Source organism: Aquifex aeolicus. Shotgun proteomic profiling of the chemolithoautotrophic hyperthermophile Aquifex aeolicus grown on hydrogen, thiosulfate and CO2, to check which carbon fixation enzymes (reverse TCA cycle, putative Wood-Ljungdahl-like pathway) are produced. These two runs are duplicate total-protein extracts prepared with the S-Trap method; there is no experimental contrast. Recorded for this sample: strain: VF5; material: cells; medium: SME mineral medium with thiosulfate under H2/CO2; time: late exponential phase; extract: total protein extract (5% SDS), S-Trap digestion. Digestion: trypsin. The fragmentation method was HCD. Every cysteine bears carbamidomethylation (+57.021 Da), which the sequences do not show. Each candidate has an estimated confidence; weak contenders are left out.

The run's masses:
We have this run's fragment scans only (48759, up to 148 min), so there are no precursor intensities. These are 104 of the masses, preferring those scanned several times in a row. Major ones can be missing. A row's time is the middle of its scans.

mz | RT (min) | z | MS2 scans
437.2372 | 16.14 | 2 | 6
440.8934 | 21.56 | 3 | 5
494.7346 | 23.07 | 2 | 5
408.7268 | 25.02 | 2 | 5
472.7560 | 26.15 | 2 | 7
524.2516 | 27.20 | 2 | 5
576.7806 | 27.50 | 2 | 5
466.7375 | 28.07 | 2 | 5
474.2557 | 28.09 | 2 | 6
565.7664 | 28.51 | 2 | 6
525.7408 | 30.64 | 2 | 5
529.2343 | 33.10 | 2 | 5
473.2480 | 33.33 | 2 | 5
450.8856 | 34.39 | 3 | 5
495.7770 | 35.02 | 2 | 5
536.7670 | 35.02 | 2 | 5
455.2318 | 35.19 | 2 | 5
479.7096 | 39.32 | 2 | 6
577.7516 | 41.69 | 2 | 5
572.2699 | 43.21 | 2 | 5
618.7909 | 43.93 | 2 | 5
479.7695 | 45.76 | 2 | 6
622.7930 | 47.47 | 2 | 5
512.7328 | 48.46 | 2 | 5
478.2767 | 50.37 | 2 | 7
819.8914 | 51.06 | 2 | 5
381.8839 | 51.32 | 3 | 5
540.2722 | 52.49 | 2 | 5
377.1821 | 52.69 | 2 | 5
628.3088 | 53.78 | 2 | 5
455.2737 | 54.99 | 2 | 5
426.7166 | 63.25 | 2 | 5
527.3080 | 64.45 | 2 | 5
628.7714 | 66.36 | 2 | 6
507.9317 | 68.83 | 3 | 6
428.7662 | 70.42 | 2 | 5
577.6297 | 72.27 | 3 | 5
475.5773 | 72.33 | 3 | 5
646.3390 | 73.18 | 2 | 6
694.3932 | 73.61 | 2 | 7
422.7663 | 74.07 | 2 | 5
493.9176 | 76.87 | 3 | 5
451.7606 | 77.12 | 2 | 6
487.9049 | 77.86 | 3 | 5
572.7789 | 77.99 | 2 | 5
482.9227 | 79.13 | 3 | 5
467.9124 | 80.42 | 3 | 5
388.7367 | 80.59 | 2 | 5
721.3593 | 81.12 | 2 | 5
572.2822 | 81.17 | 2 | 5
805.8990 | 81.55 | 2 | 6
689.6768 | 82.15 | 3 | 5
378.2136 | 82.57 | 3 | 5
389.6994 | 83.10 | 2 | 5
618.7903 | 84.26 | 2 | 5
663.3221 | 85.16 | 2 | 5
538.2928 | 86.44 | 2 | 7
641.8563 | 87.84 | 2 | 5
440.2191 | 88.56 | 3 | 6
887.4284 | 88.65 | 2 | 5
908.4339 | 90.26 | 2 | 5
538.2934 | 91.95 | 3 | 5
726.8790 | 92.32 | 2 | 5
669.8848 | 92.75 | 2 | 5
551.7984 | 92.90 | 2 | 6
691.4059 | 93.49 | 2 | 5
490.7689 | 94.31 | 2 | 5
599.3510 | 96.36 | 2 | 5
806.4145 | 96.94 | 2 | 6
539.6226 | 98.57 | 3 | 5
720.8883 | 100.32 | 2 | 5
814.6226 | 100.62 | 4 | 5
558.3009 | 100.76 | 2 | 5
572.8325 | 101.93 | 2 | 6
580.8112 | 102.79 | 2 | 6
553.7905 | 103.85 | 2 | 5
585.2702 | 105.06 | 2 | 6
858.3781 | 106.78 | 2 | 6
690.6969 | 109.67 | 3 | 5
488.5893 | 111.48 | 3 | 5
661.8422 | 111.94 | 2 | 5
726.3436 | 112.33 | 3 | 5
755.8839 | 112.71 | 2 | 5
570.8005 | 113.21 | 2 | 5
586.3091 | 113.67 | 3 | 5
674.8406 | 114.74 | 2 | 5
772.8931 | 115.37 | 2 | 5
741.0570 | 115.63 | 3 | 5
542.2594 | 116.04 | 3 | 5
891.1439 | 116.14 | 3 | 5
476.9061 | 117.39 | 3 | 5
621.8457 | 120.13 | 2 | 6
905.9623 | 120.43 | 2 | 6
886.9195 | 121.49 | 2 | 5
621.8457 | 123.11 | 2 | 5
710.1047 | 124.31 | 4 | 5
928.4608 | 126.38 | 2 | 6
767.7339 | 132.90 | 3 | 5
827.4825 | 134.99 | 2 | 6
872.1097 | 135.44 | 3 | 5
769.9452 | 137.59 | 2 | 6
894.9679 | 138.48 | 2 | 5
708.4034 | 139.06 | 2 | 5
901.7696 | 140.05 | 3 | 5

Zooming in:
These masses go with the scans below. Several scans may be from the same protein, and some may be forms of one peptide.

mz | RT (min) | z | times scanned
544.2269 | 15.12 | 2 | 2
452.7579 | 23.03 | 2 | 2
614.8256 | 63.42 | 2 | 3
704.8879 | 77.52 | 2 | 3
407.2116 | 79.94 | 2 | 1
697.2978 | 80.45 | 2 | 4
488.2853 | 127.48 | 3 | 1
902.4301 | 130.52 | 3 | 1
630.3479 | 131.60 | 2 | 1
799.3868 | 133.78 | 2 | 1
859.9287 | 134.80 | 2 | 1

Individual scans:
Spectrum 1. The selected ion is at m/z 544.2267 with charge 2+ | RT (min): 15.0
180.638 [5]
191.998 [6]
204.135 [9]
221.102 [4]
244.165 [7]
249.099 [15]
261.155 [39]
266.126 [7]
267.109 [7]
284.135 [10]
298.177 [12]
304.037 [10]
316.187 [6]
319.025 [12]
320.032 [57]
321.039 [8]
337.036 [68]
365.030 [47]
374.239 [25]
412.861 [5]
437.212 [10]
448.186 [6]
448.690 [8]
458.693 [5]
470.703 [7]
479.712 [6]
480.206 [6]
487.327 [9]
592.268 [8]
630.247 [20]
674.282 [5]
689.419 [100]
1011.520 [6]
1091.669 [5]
Putative IDs: none found

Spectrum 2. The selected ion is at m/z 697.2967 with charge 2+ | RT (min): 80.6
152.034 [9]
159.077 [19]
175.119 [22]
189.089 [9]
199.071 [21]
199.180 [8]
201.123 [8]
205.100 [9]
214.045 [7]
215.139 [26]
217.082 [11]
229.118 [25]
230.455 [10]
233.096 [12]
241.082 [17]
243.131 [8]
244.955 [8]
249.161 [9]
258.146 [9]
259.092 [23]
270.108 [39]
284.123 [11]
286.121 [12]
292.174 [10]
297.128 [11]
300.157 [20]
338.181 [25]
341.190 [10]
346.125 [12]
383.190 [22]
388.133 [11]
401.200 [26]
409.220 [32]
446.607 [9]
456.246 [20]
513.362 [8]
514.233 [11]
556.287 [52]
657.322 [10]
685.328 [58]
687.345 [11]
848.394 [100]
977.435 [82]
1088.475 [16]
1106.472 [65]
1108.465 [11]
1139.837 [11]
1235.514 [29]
Putative IDs:
1. ASEEEYEFAYR [high, 99%]
Fragment ions:
159.077 b2
175.119 y1
189.089 internal SE-CO
199.071 internal SE-H2O
217.082 internal SE
241.082 internal EE-H2O
259.092 internal EE
270.108 b3-H2O
338.181 y2
346.125 internal SEE
388.133 internal EEE
409.220 y3
556.287 y4
685.328 y5
848.394 y6
977.435 y7
1088.475 y8-H2O
1106.472 y8
1235.514 y9

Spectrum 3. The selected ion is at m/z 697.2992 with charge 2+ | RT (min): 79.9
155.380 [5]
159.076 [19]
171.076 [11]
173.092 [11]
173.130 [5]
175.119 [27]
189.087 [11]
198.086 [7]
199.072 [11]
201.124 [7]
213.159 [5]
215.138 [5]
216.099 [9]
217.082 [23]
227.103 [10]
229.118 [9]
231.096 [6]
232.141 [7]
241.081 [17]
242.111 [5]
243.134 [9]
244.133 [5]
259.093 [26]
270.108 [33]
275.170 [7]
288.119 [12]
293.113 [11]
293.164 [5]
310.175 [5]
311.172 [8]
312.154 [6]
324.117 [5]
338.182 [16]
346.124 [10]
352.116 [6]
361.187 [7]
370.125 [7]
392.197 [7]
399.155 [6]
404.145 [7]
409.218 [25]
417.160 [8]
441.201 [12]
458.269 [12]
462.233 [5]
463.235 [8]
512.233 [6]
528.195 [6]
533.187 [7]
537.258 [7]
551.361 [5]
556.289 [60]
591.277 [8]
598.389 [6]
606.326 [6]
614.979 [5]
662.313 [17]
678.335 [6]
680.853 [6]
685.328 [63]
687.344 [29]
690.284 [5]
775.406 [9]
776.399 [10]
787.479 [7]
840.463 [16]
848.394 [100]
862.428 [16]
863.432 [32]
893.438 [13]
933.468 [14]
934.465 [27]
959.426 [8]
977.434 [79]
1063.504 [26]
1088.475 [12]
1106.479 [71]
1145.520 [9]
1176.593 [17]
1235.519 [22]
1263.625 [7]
Same precursor as scan 2. The peaks in common include that scan's y2, y3, y4, y5, y6, y7, y8 and y9.
Putative IDs:
1. ASEEEYEFAYR [high, 99%]
Fragment ions:
159.076 b2
175.119 y1
189.087 internal SE-CO
199.072 internal SE-H2O
217.082 internal SE
231.096 internal EE-CO
241.081 internal EE-H2O
259.093 internal EE
270.108 b3-H2O
288.119 b3
293.113 internal EY
338.182 y2
346.124 internal SEE
399.155 b4-H2O
409.218 y3
417.160 b4
528.195 b5-H2O
556.289 y4
685.328 y5
848.394 y6
959.426 y7-H2O
977.434 y7
1088.475 y8-H2O
1106.479 y8
1235.519 y9
Probable co-eluting peptide: QSLEASLAETEGR (2+), giving b2 216.099, y2 232.141, y4 462.233, y5 591.277, y6 662.313, y8 862.428, y9 933.468

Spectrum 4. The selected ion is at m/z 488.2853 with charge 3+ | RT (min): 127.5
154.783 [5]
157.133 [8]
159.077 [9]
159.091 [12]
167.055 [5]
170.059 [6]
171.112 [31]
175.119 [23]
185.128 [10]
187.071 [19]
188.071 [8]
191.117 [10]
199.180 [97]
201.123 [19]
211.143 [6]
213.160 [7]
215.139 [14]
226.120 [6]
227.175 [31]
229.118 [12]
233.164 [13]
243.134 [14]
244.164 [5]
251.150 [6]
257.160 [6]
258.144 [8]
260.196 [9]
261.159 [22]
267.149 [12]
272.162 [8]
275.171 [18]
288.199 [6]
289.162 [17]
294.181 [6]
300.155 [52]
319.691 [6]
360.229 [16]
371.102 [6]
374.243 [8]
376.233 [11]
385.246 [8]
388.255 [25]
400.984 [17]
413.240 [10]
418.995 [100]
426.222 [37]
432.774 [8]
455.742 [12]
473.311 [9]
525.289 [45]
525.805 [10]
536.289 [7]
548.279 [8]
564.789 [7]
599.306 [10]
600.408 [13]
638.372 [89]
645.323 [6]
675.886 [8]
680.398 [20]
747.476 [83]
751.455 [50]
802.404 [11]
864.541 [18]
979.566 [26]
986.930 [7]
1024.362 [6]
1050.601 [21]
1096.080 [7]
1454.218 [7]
Putative IDs:
1. LGELADLILVHNR [high, 99%]
Fragment ions:
171.112 b2
175.119 y1
272.162 a3
289.162 y2
300.155 b3
319.691 y5++
376.233 y6++
385.246 a4
413.240 b4
426.222 y3
432.774 y7++
525.289 y4
525.805 y9++
599.306 b6
638.372 y5
751.455 y6
864.541 y7
979.566 y8
1050.601 y9
Probable co-eluting peptide: LIFLVLQK (2+), giving b2 227.175, y2 275.171, b3 374.243, y3 388.255, y5 600.408, y6 747.476

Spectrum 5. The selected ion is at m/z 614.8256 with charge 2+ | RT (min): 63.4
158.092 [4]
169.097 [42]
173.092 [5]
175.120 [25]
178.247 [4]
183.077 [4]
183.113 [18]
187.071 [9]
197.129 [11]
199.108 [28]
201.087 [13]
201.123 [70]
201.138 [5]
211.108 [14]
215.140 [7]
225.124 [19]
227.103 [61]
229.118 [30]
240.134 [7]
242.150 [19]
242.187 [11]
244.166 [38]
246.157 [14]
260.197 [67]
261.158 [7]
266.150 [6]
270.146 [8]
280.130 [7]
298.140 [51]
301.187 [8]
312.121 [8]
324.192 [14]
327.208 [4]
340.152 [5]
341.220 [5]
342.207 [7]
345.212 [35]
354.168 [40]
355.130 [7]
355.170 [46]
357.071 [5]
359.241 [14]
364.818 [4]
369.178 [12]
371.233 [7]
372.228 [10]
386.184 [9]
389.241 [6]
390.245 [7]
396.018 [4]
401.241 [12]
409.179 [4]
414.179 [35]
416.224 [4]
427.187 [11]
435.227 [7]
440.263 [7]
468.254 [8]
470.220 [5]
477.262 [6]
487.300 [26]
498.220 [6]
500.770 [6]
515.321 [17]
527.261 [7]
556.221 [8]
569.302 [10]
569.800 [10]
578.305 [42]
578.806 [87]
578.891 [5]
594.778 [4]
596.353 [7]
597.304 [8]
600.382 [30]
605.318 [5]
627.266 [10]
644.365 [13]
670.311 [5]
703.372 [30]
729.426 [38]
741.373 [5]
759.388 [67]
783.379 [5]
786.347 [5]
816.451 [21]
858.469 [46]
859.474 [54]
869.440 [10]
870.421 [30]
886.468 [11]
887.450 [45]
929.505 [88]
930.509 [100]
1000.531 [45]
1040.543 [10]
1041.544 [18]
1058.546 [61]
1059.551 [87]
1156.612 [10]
Putative IDs:
1. EVLQDEGITPK [high, 99%]
Fragment ions:
201.123 a2
211.108 b2-H2O
229.118 b2
244.166 y2
324.192 b3-H2O
327.208 y3-H2O
341.220 internal VLQ
342.207 b3
345.212 y3
435.227 y8-H2O++
500.770 y9++
515.321 y5
644.365 y6
741.373 y7-H2O
759.388 y7
869.440 y8-H2O
870.421 y8-NH3
887.450 y8
1000.531 y9

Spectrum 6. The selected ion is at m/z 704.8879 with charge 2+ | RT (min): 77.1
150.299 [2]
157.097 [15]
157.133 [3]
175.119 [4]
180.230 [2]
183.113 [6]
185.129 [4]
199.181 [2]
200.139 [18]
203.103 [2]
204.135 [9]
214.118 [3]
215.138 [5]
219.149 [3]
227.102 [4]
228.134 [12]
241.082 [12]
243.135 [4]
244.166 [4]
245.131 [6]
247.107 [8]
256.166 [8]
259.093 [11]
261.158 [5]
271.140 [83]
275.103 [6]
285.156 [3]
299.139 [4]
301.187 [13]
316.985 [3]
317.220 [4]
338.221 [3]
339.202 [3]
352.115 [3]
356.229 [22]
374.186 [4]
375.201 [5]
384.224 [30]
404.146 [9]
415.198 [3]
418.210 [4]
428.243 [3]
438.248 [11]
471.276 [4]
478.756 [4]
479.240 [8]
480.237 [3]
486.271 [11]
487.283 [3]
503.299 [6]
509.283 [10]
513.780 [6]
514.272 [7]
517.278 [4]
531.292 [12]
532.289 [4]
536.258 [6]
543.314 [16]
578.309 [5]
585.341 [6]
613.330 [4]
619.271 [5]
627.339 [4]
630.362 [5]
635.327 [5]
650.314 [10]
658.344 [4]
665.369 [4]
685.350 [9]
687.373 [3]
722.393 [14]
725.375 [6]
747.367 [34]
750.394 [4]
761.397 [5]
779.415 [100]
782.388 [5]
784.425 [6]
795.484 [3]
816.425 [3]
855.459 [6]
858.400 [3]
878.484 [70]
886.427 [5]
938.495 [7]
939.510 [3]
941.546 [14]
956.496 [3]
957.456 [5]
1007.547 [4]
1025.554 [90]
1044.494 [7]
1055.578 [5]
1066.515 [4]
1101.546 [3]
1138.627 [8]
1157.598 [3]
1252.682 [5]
Putative IDs: no reliable match

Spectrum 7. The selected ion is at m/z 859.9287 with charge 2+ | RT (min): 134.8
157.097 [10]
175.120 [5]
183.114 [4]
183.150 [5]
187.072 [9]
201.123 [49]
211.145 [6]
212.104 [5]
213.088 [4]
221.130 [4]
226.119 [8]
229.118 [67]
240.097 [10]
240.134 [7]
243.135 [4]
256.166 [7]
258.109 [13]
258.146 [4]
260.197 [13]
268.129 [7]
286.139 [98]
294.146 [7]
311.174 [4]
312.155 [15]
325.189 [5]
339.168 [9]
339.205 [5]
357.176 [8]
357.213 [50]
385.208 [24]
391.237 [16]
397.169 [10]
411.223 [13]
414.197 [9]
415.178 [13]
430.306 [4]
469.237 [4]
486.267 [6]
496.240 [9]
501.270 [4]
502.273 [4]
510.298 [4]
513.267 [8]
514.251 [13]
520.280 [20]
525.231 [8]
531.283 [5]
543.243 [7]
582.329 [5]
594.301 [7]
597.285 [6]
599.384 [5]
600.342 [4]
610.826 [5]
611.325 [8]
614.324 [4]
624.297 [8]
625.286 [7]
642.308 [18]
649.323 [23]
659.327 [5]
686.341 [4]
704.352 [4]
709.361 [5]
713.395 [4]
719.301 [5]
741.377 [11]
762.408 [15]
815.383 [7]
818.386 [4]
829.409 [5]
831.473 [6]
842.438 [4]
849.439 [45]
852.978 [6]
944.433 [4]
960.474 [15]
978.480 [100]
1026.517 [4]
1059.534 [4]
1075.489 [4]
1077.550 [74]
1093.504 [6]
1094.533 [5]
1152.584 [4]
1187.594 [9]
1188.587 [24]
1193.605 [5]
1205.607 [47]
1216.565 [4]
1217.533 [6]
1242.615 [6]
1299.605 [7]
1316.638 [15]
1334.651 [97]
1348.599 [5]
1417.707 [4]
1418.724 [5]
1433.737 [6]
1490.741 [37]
Putative IDs:
1. VEGVEQVESLEEMLK [high, 99%]
Fragment ions:
157.097 internal GV
187.072 internal EG
201.123 a2
229.118 b2
240.097 internal EQ-H2O
243.135 internal LE
258.109 internal EQ
258.146 a3
260.197 y2
268.129 b3-H2O
286.139 b3
339.168 internal VEQ-H2O
357.176 internal VEQ
357.213 a4
385.208 b4
391.237 y3
414.197 internal GVEQ
496.240 b5-H2O
502.273 y4-H2O
514.251 b5
520.280 y4
594.301 y10-H2O++
624.297 b6-H2O
625.286 b6-NH3
642.308 b6
649.323 y5
741.377 b7
762.408 y6
849.439 y7
960.474 y8-H2O
978.480 y8
1059.534 y9-H2O
1077.550 y9
1187.594 y10-H2O
1188.587 y10-NH3
1205.607 y10
1316.638 y11-H2O
1334.651 y11
1490.741 y13

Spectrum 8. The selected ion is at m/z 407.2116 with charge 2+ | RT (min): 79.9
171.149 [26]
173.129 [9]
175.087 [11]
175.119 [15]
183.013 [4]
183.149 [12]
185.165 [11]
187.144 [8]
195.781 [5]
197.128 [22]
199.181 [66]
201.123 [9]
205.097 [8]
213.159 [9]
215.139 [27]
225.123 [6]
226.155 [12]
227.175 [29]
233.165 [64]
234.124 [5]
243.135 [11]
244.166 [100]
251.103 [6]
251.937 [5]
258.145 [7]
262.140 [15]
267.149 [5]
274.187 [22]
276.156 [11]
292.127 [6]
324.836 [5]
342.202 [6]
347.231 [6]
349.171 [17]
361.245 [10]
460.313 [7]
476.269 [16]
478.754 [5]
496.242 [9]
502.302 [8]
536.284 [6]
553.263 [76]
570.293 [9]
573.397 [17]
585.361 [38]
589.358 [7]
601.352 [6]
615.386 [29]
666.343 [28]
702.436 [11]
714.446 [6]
Putative IDs:
1. FLGFSDK [high, 99%]
Fragment ions:
233.165 a2
262.140 y2
292.127 internal GFS
349.171 y3
496.242 y4
553.263 y5
666.343 y6

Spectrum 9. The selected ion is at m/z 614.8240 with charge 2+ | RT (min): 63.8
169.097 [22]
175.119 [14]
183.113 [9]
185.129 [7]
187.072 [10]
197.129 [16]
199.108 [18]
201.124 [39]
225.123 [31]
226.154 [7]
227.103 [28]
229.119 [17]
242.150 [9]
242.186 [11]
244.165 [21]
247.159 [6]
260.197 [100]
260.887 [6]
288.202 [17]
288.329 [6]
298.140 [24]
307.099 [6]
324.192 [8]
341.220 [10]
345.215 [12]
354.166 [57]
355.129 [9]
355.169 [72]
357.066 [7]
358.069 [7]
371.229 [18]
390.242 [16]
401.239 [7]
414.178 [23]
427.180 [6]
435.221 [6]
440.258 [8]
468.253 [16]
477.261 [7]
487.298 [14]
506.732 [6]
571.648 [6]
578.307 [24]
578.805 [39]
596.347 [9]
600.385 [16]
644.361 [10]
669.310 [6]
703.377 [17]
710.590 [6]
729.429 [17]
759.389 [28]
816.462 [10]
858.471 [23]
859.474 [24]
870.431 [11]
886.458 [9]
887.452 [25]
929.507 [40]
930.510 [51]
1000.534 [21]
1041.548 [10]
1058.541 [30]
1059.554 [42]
Same precursor as scan 5 and at about the same time. Recurring here: scan 5's b2, y2, y3, y6, y7, y8 and y9.
Putative IDs:
1. EVLQDEGITPK [high, 99%]
Fragment ions:
201.124 a2
226.154 y2-H2O
229.119 b2
244.165 y2
324.192 b3-H2O
345.215 y3
435.221 y8-H2O++
644.361 y6
759.389 y7
870.431 y8-NH3
887.452 y8
1000.534 y9

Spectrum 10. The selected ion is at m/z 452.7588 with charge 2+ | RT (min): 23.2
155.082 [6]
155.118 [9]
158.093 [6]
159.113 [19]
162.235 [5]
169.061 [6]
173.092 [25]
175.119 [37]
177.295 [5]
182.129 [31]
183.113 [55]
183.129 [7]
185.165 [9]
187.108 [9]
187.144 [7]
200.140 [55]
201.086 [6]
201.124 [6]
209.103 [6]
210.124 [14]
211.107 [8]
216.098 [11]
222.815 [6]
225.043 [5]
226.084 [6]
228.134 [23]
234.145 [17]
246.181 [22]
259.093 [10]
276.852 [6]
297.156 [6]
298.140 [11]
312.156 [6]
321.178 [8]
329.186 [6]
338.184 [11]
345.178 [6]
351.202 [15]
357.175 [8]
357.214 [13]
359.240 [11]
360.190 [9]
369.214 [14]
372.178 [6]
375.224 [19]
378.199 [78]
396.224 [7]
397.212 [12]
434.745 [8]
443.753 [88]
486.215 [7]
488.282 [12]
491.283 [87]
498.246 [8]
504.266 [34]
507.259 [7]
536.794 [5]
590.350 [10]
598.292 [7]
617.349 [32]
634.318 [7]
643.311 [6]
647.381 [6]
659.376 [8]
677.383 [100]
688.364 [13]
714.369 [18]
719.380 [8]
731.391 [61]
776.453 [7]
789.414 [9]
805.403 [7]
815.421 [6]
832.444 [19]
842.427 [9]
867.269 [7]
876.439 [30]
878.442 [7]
Putative IDs:
1. QVSVIGSSK [high, 99%]
Fragment ions:
159.113 internal VS-CO
187.108 internal VS
200.140 a2
210.124 b2-H2O
211.107 b2-NH3
228.134 b2
234.145 y2
297.156 b3-H2O
298.140 b3-NH3
321.178 y3
345.178 internal IGSS
357.214 internal SVIG
360.190 y4-H2O
378.199 y4
396.224 b4-H2O
397.212 b4-NH3
443.753 precursor-H2O++
491.283 y5
590.350 y6
659.376 y7-H2O
677.383 y7
776.453 y8
Probable co-eluting peptide: ATNLEEVK (2+), giving b2 173.092, y2 246.181, y3 375.224, y4 504.266, y5 617.349, y6 731.391, y7 832.444

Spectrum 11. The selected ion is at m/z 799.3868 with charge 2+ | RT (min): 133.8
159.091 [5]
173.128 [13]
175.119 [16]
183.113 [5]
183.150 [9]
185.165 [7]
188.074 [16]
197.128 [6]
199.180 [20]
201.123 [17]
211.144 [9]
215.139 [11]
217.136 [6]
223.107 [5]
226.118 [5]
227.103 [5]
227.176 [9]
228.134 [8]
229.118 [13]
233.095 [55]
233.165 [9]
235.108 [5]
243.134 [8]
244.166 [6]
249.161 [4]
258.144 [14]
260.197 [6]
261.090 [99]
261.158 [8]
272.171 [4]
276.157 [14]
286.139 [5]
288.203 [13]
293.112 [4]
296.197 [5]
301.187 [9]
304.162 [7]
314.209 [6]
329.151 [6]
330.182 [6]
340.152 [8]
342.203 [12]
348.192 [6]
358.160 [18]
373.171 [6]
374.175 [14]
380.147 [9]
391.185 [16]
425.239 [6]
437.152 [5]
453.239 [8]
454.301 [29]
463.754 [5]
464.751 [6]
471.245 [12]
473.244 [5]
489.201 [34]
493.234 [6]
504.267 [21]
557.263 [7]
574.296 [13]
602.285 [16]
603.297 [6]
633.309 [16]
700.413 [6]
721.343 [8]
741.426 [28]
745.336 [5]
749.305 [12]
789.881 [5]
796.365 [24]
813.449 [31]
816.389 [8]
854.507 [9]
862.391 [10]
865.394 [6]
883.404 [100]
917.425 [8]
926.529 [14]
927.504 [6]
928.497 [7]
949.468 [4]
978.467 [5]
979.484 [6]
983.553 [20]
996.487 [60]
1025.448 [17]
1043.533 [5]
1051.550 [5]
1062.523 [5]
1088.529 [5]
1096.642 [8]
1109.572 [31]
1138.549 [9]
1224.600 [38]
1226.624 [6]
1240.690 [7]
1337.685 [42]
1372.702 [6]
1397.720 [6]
Putative IDs:
1. MELDLISYELDEK [high, 99%]
Fragment ions:
173.128 internal IS-CO
183.113 internal IS-H2O
199.180 internal LI-CO
201.123 internal IS
215.139 internal EL-CO
227.176 internal LI
229.118 internal LD
233.095 a2
243.134 internal EL
258.144 y2-H2O
261.090 b2
276.157 y2
293.112 internal YE
296.197 internal LIS-H2O
314.209 internal LIS
340.152 internal ELD-H2O
342.203 internal LDL
358.160 internal ELD
373.171 y3-H2O
374.175 b3
380.147 internal SYE
391.185 y3
471.245 internal ELDL
489.201 b4
504.267 y4
602.285 b5
633.309 y5
796.365 y6
865.394 y7-H2O
883.404 y7
996.487 y8
1109.572 y9
1224.600 y10
1337.685 y11

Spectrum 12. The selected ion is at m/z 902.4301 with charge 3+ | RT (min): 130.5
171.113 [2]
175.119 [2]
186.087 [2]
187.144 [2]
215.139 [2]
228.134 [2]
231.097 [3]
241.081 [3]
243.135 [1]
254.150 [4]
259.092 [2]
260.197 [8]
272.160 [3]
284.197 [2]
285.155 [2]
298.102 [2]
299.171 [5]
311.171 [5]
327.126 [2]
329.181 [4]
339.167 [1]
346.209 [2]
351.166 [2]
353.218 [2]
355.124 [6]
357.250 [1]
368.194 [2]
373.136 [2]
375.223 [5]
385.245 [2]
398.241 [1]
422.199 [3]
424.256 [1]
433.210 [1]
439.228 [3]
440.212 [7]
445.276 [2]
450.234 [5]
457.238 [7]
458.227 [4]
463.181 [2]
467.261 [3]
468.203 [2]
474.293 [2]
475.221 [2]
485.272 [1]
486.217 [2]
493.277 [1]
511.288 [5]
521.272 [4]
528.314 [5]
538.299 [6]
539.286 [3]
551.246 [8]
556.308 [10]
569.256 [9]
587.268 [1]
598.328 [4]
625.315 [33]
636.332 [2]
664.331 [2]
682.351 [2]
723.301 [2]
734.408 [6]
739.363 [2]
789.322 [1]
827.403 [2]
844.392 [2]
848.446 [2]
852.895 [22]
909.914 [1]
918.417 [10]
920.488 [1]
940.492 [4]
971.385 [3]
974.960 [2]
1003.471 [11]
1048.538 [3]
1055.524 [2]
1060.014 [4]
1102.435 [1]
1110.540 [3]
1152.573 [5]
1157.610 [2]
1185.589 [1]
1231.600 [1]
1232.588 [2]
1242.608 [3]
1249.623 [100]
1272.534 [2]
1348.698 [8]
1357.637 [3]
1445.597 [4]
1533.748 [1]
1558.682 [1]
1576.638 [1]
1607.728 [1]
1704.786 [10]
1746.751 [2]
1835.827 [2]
Putative IDs:
1. EEGGLTIGIMPSYDGHEANPYVDIK [high, 99%]
Fragment ions:
228.134 internal GGL
231.097 a2
241.081 b2-H2O
259.092 b2
260.197 y2
284.197 internal IGI
298.102 b3-H2O
355.124 b4-H2O
373.136 b4
375.223 y3
385.245 internal GLTI
458.227 a5
463.181 internal PSYD
468.203 b5-H2O
474.293 y4
475.221 internal PYVD
486.217 b5
569.256 b6-H2O
587.268 b6
734.408 y6
739.363 b8-H2O
844.392 y15-NH3++
848.446 y7
852.895 y15++
909.914 y16-NH3++
918.417 y16++
974.960 y17++
1003.471 y18++
1048.538 y9
1060.014 y19++
1110.540 y20++
1185.589 b12
1242.608 y11
1357.637 y12
1607.728 y14
1704.786 y15
1835.827 y16
Probable co-eluting peptide: ASLGQVPPDLSSMYLAR (2+), giving y1 175.119, b3 272.160, b4 329.181, b5 457.238, b6 556.308, y7 827.403, y8 940.492, y9 1055.524, y10 1152.573, y11 1249.623, y12 1348.698

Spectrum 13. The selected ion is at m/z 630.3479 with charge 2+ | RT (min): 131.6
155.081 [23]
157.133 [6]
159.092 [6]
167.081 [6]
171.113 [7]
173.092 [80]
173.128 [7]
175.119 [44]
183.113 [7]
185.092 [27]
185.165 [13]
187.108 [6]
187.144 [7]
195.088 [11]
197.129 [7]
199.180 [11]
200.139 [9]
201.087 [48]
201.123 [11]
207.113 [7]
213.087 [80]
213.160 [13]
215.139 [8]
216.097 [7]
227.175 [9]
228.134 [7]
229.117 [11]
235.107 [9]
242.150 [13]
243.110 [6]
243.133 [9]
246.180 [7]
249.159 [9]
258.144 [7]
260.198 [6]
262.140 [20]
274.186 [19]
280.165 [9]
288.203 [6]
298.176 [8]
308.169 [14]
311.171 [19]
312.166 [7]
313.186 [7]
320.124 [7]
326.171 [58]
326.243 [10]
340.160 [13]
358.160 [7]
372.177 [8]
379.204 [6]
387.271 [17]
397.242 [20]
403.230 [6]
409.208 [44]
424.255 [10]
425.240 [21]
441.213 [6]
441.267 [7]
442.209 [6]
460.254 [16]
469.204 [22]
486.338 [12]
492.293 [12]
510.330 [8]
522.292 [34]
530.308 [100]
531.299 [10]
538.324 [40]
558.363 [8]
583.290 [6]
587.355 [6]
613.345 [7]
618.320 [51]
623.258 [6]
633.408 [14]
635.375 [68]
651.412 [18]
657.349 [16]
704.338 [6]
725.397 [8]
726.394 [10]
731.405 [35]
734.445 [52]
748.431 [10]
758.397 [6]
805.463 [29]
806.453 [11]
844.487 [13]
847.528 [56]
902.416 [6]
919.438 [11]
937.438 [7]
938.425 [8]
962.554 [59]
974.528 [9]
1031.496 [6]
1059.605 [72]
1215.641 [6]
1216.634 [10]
Putative IDs:
1. AEPDLVLIFDK [high, 99%]
Fragment ions:
173.092 a2
201.087 b2
262.140 y2
326.171 internal PDL
326.243 internal LVL
409.208 y3
425.240 internal PDLV
522.292 y4
530.308 y9++
538.324 internal PDLVL
635.375 y5
651.412 internal PDLVLI
734.445 y6
847.528 y7
962.554 y8
1059.605 y9

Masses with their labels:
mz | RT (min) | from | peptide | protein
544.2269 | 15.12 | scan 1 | unknown | -
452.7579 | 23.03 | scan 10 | QVSVIGSSK | TIGR00725 family protein (O66531)
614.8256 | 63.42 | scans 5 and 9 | EVLQDEGITPK | truD
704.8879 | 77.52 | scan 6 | unknown | -
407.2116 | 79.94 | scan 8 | FLGFSDK | truD
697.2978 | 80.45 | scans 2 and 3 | ASEEEYEFAYR | TIGR00725 family protein (O66531)
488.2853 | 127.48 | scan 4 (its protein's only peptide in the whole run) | LGELADLILVHNR | hypF (rests on one peptide)
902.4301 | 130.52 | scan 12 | EEGGLTIGIMPSYDGHEANPYVDIK | TIGR00725 family protein (O66531)
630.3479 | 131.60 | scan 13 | AEPDLVLIFDK | aq_1822
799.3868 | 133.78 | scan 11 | MELDLISYELDEK | aq_1822
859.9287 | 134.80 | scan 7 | VEGVEQVESLEEMLK | TIGR00725 family protein (O66531)

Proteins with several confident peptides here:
- Scans 2, 3, 7, 10 and 12: 4 peptides of TIGR00725 family protein (aq_134, O66531). These scans cover residues 3-22, 52-76 and 127-141 of its 151 residues.
- Scans 5, 8 and 9: 2 peptides of tRNA pseudouridine synthase D (truD, O67616). These scans cover residues 99-105 and 313-323 of its 385 residues.
- Scans 11 and 13: 2 peptides of Uncharacterized protein aq_1822 (aq_1822, O67683). These scans cover residues 1-13 and 29-39 of its 162 residues.